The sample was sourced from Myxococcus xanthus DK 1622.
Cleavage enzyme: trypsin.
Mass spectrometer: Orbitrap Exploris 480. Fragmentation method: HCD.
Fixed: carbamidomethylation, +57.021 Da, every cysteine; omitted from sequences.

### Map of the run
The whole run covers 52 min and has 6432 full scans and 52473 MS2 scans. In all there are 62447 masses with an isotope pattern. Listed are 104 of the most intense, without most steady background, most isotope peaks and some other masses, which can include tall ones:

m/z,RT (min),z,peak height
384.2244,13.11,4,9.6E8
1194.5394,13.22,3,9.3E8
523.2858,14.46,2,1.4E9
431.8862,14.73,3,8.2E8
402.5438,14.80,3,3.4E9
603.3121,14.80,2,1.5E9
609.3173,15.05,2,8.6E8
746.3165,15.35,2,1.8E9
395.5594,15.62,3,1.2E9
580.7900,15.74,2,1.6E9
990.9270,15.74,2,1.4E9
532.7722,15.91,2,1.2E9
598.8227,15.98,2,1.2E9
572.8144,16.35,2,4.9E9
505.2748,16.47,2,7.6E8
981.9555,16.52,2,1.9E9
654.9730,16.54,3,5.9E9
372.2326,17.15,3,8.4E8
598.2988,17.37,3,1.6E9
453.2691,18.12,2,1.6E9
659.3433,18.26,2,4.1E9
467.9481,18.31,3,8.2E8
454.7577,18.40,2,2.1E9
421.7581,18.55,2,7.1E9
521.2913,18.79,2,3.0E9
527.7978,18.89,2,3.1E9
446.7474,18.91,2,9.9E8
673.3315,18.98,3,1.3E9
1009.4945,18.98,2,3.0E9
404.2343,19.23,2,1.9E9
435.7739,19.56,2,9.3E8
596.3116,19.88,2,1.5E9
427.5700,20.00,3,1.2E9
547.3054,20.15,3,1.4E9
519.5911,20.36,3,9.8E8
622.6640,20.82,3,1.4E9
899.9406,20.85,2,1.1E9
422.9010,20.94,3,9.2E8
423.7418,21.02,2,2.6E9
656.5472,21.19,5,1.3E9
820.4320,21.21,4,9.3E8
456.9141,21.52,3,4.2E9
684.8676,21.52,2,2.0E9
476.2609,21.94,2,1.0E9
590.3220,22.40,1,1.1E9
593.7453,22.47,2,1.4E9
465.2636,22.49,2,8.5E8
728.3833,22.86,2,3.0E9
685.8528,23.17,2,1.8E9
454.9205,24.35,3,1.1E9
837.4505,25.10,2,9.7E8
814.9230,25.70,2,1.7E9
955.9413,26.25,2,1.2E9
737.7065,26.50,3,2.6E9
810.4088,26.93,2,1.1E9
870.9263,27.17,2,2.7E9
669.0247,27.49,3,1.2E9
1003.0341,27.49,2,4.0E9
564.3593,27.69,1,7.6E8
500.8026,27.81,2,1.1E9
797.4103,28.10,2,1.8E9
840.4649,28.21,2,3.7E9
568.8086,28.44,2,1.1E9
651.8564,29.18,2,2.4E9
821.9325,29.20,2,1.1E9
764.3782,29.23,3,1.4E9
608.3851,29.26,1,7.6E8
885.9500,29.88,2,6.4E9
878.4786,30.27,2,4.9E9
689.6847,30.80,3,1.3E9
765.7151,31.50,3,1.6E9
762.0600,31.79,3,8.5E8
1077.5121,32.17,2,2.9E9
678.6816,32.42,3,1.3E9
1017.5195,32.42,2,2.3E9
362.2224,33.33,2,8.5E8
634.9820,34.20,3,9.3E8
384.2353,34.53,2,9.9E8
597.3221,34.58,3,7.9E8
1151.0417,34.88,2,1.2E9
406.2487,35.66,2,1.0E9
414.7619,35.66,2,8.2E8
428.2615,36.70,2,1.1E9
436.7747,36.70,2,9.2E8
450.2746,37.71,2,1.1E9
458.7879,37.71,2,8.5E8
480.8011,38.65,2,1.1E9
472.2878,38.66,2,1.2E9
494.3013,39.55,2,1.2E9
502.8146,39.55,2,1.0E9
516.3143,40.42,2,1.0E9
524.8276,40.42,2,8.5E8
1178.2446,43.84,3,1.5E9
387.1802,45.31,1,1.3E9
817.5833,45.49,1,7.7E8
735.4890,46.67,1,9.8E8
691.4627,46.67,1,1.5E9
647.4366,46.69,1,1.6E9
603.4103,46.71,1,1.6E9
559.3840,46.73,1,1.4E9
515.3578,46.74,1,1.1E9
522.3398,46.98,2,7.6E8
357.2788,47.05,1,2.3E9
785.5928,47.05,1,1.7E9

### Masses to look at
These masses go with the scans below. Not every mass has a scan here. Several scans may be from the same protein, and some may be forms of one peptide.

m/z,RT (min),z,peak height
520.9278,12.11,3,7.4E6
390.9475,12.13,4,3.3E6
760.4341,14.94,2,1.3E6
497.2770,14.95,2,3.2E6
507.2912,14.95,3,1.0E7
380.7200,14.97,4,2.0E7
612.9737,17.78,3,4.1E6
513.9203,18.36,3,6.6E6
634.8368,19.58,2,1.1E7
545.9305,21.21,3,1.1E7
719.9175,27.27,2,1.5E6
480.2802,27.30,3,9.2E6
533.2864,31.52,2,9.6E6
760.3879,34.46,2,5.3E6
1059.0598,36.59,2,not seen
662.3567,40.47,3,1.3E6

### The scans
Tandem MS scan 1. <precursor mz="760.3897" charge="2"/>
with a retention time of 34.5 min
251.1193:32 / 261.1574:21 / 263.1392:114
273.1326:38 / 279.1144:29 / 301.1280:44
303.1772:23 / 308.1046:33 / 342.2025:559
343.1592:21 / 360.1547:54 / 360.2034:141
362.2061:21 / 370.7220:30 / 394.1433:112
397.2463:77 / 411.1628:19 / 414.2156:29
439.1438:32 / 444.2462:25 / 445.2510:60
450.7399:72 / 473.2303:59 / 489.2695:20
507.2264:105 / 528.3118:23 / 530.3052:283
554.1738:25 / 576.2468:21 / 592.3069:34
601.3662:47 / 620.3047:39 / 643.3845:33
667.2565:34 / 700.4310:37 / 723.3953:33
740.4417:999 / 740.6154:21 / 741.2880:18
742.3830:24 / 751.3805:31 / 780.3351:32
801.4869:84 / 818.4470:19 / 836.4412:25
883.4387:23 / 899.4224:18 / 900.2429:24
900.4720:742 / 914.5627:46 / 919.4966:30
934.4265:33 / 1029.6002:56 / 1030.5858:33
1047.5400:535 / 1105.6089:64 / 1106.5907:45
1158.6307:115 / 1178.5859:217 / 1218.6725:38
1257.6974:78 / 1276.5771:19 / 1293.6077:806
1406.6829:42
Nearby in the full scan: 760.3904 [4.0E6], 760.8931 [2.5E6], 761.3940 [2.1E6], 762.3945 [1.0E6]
Best candidate: IIDMFCPIGLGQR
Est. probability: 99%
Close rivals: none found
From: Transcription termination factor Rho (rho, Q1D0P8)
What each peak is:
- internal-MF-CO, 251.1193
- internal-MF, 279.1144
- y(2), 303.1772
- internal-FC, 308.1046
- b(3), 342.2025
- y(3), 360.2034
- y(7)^2, 370.7220
- internal-DMF, 394.1433
- internal-MFC, 439.1438
- y(8)^2, 450.7399
- internal-IDMF, 507.2264
- y(5), 530.3052
- internal-DMFC, 554.1738
- b(5), 620.3047
- y(6), 643.3845
- y(7), 740.4417
- precursor-H2O^2, 751.3805
- b(6), 780.3351
- y(8)-NH3, 883.4387
- y(8), 900.4720
- y(9), 1047.5400
- y(10), 1178.5859
- y(11)-NH3, 1276.5771
- y(11), 1293.6077
- y(12), 1406.6829
Probable second peptide in the scan: VYVEDLTVVVLDR (2+, m/z 760.43): b(2) 263.1392, b(3) 362.2061, y(5) 601.3662, y(6) 700.4310, y(7) 801.4869, y(8) 914.5627, y(9) 1029.6002, y(10) 1158.6307, y(11) 1257.6974

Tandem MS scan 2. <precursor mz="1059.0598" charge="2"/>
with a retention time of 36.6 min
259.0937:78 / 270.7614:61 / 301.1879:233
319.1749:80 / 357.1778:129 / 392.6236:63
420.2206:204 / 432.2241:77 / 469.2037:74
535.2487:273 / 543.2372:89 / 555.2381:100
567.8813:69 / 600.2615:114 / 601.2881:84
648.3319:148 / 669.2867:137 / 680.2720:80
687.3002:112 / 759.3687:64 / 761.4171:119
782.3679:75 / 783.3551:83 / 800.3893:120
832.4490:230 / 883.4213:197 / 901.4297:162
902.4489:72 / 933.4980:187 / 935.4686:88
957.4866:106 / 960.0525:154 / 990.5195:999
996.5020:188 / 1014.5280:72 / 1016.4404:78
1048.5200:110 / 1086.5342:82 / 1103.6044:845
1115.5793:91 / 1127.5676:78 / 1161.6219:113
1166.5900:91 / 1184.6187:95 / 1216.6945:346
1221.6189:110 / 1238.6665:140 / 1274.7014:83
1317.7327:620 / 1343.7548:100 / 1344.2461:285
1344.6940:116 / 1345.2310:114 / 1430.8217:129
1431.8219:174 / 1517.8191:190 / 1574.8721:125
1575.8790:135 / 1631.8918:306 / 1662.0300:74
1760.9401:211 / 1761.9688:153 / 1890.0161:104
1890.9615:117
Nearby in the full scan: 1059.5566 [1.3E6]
Best candidate: NIEEGGSLTIIGTALIDTGSR
Est. probability: 99%
Close rivals: none found
From: Transcription termination factor Rho (rho, Q1D0P8)
What each peak is:
- internal-EE, 259.0937
- y(3), 319.1749
- b(3), 357.1778
- y(4), 420.2206
- y(5), 535.2487
- b(5), 543.2372
- b(6), 600.2615
- y(6), 648.3319
- b(7)-H2O, 669.2867
- b(7), 687.3002
- y(7), 761.4171
- b(8)-H2O, 782.3679
- b(8)-NH3, 783.3551
- b(8), 800.3893
- y(8), 832.4490
- b(9)-H2O, 883.4213
- b(9), 901.4297
- y(9), 933.4980
- y(10), 990.5195
- b(10)-H2O, 996.5020
- b(10), 1014.5280
- y(11), 1103.6044
- b(12)-H2O, 1166.5900
- b(12), 1184.6187
- y(12), 1216.6945
- y(13), 1317.7327
- y(14), 1430.8217
- y(14)+i, 1431.8219
- y(16), 1574.8721
- y(16)+i, 1575.8790
- y(17), 1631.8918
- y(18), 1760.9401
- y(19), 1890.0161

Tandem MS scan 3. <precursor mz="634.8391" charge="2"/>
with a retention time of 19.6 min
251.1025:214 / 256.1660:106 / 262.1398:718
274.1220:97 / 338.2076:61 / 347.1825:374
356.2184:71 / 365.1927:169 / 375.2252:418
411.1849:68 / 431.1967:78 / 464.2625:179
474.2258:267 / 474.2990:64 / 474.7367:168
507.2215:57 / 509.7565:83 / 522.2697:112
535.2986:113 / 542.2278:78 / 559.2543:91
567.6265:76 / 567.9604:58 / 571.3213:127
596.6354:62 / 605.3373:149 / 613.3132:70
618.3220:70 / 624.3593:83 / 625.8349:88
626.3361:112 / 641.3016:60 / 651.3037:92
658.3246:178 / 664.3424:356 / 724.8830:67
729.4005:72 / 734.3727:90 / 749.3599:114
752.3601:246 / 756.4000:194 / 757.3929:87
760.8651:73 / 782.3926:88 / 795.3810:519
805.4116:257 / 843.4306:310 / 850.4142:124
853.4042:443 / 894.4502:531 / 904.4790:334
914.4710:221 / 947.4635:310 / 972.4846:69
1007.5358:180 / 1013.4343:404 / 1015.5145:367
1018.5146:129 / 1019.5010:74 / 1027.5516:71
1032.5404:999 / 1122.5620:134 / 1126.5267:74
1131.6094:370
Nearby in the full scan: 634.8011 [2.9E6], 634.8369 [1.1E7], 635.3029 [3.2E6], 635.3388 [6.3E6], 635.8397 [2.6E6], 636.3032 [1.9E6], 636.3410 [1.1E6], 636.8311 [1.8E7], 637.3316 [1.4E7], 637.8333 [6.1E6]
Best candidate: HVQVAEMVIDK
Est. probability: 99%
Close rivals: none found
From: Transcription termination factor Rho (rho, Q1D0P8)
What each peak is:
- y(2), 262.1398
- b(3)-H2O, 347.1825
- b(3), 365.1927
- y(3), 375.2252
- internal-VAEM, 431.1967
- b(4), 464.2625
- b(5), 535.2986
- y(5), 605.3373
- precursor-H2O^2, 625.8349
- precursor-H2O^2+i, 626.3361
- b(6), 664.3424
- y(6), 734.3727
- b(7), 795.3810
- y(7), 805.4116
- b(8), 894.4502
- y(8), 904.4790
- b(9), 1007.5358
- y(9)-NH3, 1015.5145
- y(9), 1032.5404
- b(10), 1122.5620
- y(10), 1131.6094
Probable second peptide in the scan: AALCTTEFEAR (2+, m/z 634.80): b(3) 256.1660, y(4) 522.2697, y(6) 752.3601, y(7) 853.4042, y(8) 1013.4343, y(9) 1126.5267

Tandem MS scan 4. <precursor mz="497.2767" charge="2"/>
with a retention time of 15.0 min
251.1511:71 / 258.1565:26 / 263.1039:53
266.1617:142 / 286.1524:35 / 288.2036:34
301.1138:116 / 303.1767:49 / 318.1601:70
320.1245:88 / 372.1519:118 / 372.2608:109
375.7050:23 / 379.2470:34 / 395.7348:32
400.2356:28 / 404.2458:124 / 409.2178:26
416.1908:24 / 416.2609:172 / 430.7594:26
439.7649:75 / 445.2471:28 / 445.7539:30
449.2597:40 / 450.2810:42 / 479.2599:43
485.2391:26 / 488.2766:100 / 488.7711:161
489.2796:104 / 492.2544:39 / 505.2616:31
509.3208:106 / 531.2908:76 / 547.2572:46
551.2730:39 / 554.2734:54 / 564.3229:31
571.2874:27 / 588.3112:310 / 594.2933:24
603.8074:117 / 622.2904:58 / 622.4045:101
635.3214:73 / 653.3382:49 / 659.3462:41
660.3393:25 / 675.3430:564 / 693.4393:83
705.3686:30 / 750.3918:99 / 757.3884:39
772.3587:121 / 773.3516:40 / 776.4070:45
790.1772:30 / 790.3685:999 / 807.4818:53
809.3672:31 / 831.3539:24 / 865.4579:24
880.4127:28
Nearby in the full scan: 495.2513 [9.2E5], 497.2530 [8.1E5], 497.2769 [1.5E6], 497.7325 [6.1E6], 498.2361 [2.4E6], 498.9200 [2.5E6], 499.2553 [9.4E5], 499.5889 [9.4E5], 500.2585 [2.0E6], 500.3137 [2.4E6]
Best candidate: DANALHKPK
Est. probability: 99%
Close rivals: none found
From: Transcription termination factor Rho (rho, Q1D0P8)
What each peak is:
- b(3), 301.1138
- b(4), 372.1519
- y(3), 372.2608
- internal-LHK, 379.2470
- y(7)-NH3^2, 395.7348
- y(7)^2, 404.2458
- y(8)^2, 439.7649
- internal-ALHK, 450.2810
- b(5), 485.2391
- precursor-H2O^2, 488.2766
- precursor-NH3^2, 488.7711
- y(4), 509.3208
- b(6), 622.2904
- y(5), 622.4045
- y(6), 693.4393
- b(7), 750.3918
- y(7), 807.4818

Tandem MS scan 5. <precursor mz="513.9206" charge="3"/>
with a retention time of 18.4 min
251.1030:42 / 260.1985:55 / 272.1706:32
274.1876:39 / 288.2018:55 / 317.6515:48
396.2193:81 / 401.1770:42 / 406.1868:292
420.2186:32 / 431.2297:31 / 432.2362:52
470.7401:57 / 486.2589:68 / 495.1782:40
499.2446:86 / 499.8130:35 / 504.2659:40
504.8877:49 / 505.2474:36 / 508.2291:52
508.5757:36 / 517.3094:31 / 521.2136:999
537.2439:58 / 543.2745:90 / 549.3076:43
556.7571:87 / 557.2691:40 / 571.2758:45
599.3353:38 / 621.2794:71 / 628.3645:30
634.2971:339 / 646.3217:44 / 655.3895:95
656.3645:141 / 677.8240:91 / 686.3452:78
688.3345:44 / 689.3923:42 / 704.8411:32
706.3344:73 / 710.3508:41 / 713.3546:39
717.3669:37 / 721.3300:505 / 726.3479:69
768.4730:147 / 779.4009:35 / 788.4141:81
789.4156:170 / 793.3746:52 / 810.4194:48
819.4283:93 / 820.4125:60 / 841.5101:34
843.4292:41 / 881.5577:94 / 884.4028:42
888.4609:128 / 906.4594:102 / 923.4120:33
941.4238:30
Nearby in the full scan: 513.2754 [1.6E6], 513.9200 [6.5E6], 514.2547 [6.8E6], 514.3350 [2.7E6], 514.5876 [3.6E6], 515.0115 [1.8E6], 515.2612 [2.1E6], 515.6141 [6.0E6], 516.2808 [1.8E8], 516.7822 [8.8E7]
Best candidate: IKEDIGYSIDCAR
Est. probability: 99%
Close rivals: none found
From: Uncharacterized protein (MXAN_2098, Q1DAJ7)
What each peak is:
- internal-YS, 251.1030
- y(5)^2, 317.6515
- y(3), 406.1868
- b(4), 486.2589
- y(4), 521.2136
- b(5), 599.3353
- a(6), 628.3645
- y(5), 634.2971
- b(6), 656.3645
- y(12)-H2O^2, 704.8411
- y(6), 721.3300
- b(7), 819.4283
- y(7), 884.4028
- b(8)-H2O, 888.4609
- b(8), 906.4594
- y(8)-H2O, 923.4120
- y(8), 941.4238

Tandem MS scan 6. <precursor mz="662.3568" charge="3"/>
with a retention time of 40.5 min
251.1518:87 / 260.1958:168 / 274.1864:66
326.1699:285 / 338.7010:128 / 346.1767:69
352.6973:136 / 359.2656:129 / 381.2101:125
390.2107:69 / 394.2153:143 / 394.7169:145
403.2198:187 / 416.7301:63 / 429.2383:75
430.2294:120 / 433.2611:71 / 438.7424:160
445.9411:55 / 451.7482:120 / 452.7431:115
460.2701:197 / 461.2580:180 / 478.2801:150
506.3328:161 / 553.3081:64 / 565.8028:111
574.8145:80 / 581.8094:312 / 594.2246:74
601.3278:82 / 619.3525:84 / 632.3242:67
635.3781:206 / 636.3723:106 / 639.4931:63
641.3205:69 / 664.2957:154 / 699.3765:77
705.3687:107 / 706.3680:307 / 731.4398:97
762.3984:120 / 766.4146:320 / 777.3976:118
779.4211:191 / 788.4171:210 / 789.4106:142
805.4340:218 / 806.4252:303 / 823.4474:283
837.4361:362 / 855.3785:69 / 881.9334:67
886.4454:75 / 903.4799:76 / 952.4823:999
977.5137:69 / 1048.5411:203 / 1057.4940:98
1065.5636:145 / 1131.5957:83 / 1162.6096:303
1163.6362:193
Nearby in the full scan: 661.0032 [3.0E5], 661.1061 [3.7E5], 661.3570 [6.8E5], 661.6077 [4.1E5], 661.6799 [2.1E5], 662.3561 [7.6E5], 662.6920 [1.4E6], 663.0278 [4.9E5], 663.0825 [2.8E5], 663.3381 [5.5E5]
Best candidate: QVLHPFTPIDAMEFVLK
Est. probability: 99%
Close rivals: none found
From: Transcription termination factor Rho (rho, Q1D0P8)
What each peak is:
- internal-LH, 251.1518
- y(2), 260.1958
- internal-PID, 326.1699
- internal-PFT, 346.1767
- b(6)-H2O^2, 352.6973
- y(3), 359.2656
- b(7)-H2O^2, 403.2198
- b(8)-H2O^2, 451.7482
- b(4)-H2O, 460.2701
- b(4)-NH3, 461.2580
- b(4), 478.2801
- y(4), 506.3328
- b(10)-H2O^2, 565.8028
- b(10)^2, 574.8145
- y(10)^2, 581.8094
- b(11)-H2O^2, 601.3278
- y(11)^2, 632.3242
- y(5), 635.3781
- b(6)-NH3, 705.3687
- y(6), 766.4146
- b(7)-H2O, 805.4340
- b(7)-NH3, 806.4252
- b(7), 823.4474
- b(8)-NH3, 903.4799
- y(8), 952.4823
- y(9)-NH3, 1048.5411
- y(9), 1065.5636
- b(10)-NH3, 1131.5957
- y(10), 1162.6096

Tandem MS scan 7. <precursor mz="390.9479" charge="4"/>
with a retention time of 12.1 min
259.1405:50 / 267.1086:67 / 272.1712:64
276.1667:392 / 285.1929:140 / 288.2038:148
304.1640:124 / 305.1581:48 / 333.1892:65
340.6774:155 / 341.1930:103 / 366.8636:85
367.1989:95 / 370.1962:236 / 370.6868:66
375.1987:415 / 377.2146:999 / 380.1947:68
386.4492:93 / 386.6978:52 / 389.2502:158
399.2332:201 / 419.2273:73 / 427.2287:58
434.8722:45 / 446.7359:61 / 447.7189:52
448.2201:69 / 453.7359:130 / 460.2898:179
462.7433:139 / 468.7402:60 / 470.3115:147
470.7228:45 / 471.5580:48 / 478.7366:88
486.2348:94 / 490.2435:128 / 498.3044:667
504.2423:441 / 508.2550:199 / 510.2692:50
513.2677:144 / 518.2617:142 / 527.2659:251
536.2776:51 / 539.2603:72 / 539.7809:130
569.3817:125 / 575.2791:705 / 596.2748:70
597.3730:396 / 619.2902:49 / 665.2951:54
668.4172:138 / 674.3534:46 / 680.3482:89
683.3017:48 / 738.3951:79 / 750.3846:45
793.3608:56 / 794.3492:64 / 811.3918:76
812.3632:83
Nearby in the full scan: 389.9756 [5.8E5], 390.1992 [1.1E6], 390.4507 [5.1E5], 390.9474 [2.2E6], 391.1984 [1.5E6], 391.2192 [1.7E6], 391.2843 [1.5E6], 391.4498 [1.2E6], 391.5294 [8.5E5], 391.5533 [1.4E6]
Best candidate: LKLEHESSEMTTR
Est. probability: 90%
Close rivals: none found
From: Transcription termination factor Rho (rho, Q1D0P8)
What each peak is:
- y(2)-NH3, 259.1405
- y(2), 276.1667
- b(6)-NH3^2, 367.1989
- y(3), 377.2146
- internal-LEH, 380.1947
- precursor-H2O^4, 386.4492
- precursor-H2O^4+i, 386.6978
- b(7)^2, 419.2273
- b(8)-H2O^2, 453.7359
- b(8)^2, 462.7433
- y(4)-H2O, 490.2435
- y(4), 508.2550
- b(9)-H2O^2, 518.2617
- b(9)^2, 527.2659
- y(5)-H2O, 619.2902
Probable second peptide in the scan: IREVVAEAER (3+, m/z 391.22): y(2) 304.1640, y(3) 375.1987, b(3) 399.2332, b(4) 498.3044, y(4) 504.2423, y(5) 575.2791, b(5) 597.3730

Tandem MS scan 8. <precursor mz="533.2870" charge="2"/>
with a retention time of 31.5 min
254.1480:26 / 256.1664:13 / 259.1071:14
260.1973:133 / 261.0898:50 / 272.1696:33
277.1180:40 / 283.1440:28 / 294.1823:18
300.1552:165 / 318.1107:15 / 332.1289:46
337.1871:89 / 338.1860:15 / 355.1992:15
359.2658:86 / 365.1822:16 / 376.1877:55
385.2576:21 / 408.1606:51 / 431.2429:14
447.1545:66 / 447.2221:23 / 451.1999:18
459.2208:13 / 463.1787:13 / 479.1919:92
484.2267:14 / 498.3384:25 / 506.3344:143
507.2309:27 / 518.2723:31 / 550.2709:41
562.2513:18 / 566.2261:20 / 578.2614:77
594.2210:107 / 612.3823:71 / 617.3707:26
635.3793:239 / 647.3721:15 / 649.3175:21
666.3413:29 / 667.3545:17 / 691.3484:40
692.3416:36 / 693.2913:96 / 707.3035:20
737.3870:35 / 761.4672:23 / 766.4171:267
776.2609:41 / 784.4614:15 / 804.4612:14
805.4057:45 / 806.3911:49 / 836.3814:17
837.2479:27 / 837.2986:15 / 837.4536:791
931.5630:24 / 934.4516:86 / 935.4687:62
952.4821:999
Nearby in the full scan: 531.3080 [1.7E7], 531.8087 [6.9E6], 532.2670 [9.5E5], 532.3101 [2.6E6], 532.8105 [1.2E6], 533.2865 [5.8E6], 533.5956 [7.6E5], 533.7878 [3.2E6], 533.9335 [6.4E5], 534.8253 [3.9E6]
Against scan 6, the neutral mass is about 919.49 Da lighter. Recurring here: that scan's y(2), y(3), y(4), y(5), y(6) and y(8).
Best candidate: IDAMEFVLK
Est. probability: 99%
Close rivals: none found
From: Transcription termination factor Rho (rho, Q1D0P8)
What each peak is:
- internal-EF-H2O, 259.1071
- y(2), 260.1973
- internal-ME, 261.0898
- internal-EF, 277.1180
- b(3), 300.1552
- internal-DAM, 318.1107
- internal-AME, 332.1289
- y(3), 359.2658
- internal-EFV, 376.1877
- internal-MEF, 408.1606
- internal-DAME, 447.1545
- y(4), 506.3344
- internal-MEFV, 507.2309
- y(5)-H2O, 617.3707
- y(5), 635.3793
- b(6), 707.3035
- y(6), 766.4171
- y(7), 837.4536
- y(8), 952.4821

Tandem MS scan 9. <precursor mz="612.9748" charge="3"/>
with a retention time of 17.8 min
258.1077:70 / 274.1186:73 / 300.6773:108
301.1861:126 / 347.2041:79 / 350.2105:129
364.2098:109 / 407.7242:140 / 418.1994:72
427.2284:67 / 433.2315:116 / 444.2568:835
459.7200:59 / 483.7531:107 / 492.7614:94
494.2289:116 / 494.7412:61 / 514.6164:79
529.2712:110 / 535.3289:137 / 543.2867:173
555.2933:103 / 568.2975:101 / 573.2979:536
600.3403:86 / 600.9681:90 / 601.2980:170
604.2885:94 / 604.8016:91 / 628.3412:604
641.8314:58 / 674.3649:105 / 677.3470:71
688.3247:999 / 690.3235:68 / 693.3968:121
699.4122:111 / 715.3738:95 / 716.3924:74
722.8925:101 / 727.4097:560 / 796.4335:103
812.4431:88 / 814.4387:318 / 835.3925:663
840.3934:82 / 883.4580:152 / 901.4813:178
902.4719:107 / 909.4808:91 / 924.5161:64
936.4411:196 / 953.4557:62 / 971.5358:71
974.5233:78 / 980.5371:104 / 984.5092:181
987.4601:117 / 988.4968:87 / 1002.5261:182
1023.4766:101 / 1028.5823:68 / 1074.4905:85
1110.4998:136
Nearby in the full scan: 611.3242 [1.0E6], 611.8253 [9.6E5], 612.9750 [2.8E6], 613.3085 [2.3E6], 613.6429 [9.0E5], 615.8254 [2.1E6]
Best candidate: SVRGEVVSSTFDEPATR
Est. probability: 99%
Close rivals: none found
From: Transcription termination factor Rho (rho, Q1D0P8)
What each peak is:
- y(3), 347.2041
- b(7)^2, 364.2098
- b(8)^2, 407.7242
- y(7)^2, 418.1994
- y(4)-NH3, 427.2284
- y(4), 444.2568
- y(8)-H2O^2, 459.7200
- b(10)-H2O^2, 492.7614
- b(5), 529.2712
- y(5)-H2O, 555.2933
- y(5), 573.2979
- b(6), 628.3412
- y(6), 688.3247
- a(7), 699.4122
- b(7), 727.4097
- b(8)-H2O, 796.4335
- b(8), 814.4387
- y(7), 835.3925
- b(9)-H2O, 883.4580
- b(9), 901.4813
- y(8), 936.4411
- a(10), 974.5233
- b(10)-H2O, 984.5092
- b(10), 1002.5261
- y(9), 1023.4766
- y(10), 1110.4998

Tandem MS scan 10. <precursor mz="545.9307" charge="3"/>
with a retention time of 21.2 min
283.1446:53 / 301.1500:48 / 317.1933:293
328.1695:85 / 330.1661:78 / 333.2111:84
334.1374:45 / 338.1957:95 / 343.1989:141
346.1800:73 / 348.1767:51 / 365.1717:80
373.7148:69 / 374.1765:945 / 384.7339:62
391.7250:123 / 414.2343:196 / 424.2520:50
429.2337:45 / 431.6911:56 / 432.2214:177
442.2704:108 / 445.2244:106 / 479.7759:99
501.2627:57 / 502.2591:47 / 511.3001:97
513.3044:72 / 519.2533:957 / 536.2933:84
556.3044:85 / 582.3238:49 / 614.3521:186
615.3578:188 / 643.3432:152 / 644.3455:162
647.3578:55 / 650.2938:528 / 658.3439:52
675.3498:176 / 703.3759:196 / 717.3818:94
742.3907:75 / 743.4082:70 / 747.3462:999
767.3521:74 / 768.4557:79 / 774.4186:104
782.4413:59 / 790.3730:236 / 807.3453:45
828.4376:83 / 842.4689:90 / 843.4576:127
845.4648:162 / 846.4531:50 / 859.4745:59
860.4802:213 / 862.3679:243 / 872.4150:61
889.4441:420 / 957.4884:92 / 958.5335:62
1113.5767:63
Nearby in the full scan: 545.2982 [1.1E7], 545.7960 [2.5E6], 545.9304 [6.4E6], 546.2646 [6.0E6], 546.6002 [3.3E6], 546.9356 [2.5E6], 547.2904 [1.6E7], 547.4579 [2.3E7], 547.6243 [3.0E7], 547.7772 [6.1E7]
Best candidate: VDKVNFADPMSDAAR
Est. probability: 99%
Close rivals: none found
From: Transcription termination factor Rho (rho, Q1D0P8)
What each peak is:
- y(3), 317.1933
- internal-FAD, 334.1374
- b(3), 343.1989
- y(7)-H2O^2, 365.1717
- y(7)^2, 374.1765
- b(4)-H2O, 424.2520
- y(8)^2, 431.6911
- y(4), 432.2214
- b(4), 442.2704
- b(8)^2, 445.2244
- y(5), 519.2533
- b(5), 556.3044
- y(6), 650.2938
- b(6), 703.3759
- y(7), 747.3462
- b(7), 774.4186
- y(8), 862.3679
- b(8)-NH3, 872.4150
- b(8), 889.4441

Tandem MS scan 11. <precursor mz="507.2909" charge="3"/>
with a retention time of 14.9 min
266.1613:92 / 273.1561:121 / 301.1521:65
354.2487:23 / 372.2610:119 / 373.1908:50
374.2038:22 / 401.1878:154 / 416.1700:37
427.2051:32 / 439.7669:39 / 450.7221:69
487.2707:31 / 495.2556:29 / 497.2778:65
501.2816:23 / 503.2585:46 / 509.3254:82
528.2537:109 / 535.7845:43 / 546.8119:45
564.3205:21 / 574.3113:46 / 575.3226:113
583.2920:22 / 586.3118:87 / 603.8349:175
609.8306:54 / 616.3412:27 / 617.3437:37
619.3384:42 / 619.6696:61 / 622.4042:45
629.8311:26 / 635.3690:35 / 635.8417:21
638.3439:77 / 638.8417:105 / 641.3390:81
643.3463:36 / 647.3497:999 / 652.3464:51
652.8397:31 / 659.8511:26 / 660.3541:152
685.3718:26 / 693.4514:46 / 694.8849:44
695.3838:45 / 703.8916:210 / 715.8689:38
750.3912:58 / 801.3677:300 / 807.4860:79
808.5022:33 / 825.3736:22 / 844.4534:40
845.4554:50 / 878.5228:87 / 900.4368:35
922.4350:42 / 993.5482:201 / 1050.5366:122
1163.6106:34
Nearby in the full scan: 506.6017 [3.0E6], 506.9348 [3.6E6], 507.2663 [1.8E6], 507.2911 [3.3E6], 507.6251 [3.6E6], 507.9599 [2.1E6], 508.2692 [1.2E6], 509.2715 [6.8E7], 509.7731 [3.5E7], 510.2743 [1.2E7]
Relative to scan 4, the neutral mass is about 526.31 Da heavier. The two peak together, so the shorter may have broken off the longer in the ion source. Recurring here: scan 4's y(3), y(4), y(5), y(7) and y(8)^2.
Best candidate: ILSGGVDANALHKPK
Est. probability: 99%
Close rivals: none found
From: Transcription termination factor Rho (rho, Q1D0P8)
What each peak is:
- internal-HK, 266.1613
- y(3)-H2O, 354.2487
- y(3), 372.2610
- y(8)^2, 439.7669
- y(9)^2, 497.2778
- y(4), 509.3254
- y(10)^2, 546.8119
- y(11)^2, 575.3226
- y(12)^2, 603.8349
- y(5), 622.4042
- y(13)-H2O^2, 638.3439
- y(13)-H2O^2+i, 638.8417
- y(13)^2, 647.3497
- y(14)-H2O^2, 694.8849
- y(14)-H2O^2+i, 695.3838
- y(14)^2, 703.8916
- y(7), 807.4860
- y(8), 878.5228
- y(9), 993.5482
Probable second peptide in the scan: AQTASSKDLLEQAR (3+, m/z 506.60): b(3) 301.1521, y(4) 503.2585, y(5) 616.3412, y(7) 844.4534

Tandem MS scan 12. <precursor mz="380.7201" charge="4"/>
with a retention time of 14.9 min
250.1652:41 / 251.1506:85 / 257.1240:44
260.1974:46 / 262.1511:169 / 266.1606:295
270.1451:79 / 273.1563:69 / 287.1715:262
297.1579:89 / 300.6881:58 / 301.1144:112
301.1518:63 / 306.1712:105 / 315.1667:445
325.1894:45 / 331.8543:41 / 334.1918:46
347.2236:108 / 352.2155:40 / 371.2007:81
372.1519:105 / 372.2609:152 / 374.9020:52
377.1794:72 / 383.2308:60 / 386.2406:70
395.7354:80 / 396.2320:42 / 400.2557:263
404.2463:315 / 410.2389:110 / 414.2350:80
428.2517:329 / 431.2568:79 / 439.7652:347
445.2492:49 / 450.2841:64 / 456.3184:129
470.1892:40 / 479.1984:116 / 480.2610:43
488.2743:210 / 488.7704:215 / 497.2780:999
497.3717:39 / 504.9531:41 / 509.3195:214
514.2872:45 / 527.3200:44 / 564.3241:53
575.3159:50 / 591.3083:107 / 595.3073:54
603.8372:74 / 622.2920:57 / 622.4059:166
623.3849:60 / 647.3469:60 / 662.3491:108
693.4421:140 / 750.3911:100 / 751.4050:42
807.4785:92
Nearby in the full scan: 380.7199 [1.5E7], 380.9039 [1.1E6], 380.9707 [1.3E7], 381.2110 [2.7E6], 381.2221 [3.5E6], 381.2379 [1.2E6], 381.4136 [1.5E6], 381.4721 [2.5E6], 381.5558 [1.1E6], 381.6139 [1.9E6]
Same neutral mass as scan 11, in a different charge state and at about the same time. The peaks in common include scan 11's y(4), y(5), y(7), y(8)^2, y(9)^2, y(11)^2, y(12)^2 and y(13)^2.
Best candidate: ILSGGVDANALHKPK
Est. probability: 99%
Close rivals: none found
From: Transcription termination factor Rho (rho, Q1D0P8)
What each peak is:
- internal-LH, 251.1506
- internal-ANA, 257.1240
- internal-HK, 266.1606
- internal-DAN, 301.1144
- internal-SGGV, 301.1518
- internal-LSGG, 315.1667
- y(9)^3, 331.8543
- y(6)^2, 347.2236
- internal-DANA, 372.1519
- y(3), 372.2609
- y(7)-NH3^2, 395.7354
- a(5), 400.2557
- y(7)^2, 404.2463
- b(5)-H2O, 410.2389
- b(5), 428.2517
- y(8)-NH3^2, 431.2568
- y(8)^2, 439.7652
- internal-ALHK, 450.2841
- y(9)-H2O^2, 488.2743
- y(9)-NH3^2, 488.7704
- y(9)^2, 497.2780
- y(4), 509.3195
- b(6), 527.3200
- y(11)^2, 575.3159
- y(12)^2, 603.8372
- y(5), 622.4059
- y(13)^2, 647.3469
- y(6), 693.4421
- y(7), 807.4785

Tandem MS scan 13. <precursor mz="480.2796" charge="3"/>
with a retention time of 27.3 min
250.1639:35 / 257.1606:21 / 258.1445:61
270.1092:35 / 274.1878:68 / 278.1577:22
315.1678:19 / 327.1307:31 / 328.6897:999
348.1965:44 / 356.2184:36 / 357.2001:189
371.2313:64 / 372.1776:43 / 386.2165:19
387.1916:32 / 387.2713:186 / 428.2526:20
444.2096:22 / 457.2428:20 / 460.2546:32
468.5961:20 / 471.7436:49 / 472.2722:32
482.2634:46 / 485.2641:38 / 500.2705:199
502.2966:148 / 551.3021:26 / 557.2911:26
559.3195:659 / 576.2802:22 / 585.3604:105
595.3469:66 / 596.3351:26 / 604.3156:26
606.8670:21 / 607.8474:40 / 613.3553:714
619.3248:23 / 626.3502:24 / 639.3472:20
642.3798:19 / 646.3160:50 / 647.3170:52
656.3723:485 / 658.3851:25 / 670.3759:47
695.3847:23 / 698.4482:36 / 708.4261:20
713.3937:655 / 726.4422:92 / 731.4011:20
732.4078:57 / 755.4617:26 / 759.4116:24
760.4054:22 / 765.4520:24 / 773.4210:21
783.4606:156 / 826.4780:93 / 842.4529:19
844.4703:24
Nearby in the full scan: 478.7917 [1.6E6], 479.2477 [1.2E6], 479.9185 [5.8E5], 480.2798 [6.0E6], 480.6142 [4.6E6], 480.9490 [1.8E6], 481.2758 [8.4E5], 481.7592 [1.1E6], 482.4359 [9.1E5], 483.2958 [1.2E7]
Best candidate: KEELLLGPGDLVR
Est. probability: 99%
Close rivals: none found
From: Transcription termination factor Rho (rho, Q1D0P8)
What each peak is:
- y(2)-NH3, 257.1606
- b(2), 258.1445
- internal-PGD, 270.1092
- y(2), 274.1878
- internal-GPGD, 327.1307
- y(6)^2, 328.6897
- y(7)-H2O^2, 348.1965
- internal-ELL, 356.2184
- y(7)^2, 357.2001
- internal-EEL, 372.1776
- b(3), 387.1916
- y(3), 387.2713
- b(4)-H2O, 482.2634
- internal-EELL, 485.2641
- b(4), 500.2705
- y(4), 502.2966
- y(5), 559.3195
- a(5), 585.3604
- b(5)-H2O, 595.3469
- b(5), 613.3553
- y(6)-NH3, 639.3472
- y(6), 656.3723
- y(7)-H2O, 695.3847
- a(6), 698.4482
- b(6)-H2O, 708.4261
- y(7), 713.3937
- b(6), 726.4422
- a(7), 755.4617
- b(7)-H2O, 765.4520
- b(7), 783.4606
- y(8), 826.4780

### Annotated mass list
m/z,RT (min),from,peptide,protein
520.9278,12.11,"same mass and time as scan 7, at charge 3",LKLEHESSEMTTR,rho
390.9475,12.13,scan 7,LKLEHESSEMTTR,rho
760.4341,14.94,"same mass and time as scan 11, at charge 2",ILSGGVDANALHKPK,rho
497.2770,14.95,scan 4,DANALHKPK,rho
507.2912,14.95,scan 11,ILSGGVDANALHKPK,rho
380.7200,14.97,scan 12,ILSGGVDANALHKPK,rho
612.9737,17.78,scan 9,SVRGEVVSSTFDEPATR,rho
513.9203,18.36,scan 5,IKEDIGYSIDCAR,Uncharacterized protein (Q1DAJ7)
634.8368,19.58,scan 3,HVQVAEMVIDK,rho
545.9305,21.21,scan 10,VDKVNFADPMSDAAR,rho
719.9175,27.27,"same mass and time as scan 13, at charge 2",KEELLLGPGDLVR,rho
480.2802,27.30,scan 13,KEELLLGPGDLVR,rho
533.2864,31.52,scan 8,IDAMEFVLK,rho
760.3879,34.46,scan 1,IIDMFCPIGLGQR,rho
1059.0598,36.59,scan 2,NIEEGGSLTIIGTALIDTGSR,rho
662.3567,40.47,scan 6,QVLHPFTPIDAMEFVLK,rho

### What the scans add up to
- Scans 1, 2, 3, 4, 6, 7, 8, 9, 10, 11, 12 and 13: 11 peptides of Transcription termination factor Rho (rho, Q1D0P8). These scans cover residues 119-133, 150-175, 224-251, 286-300, 308-328, 369-381 and 387-403 of its 420 residues.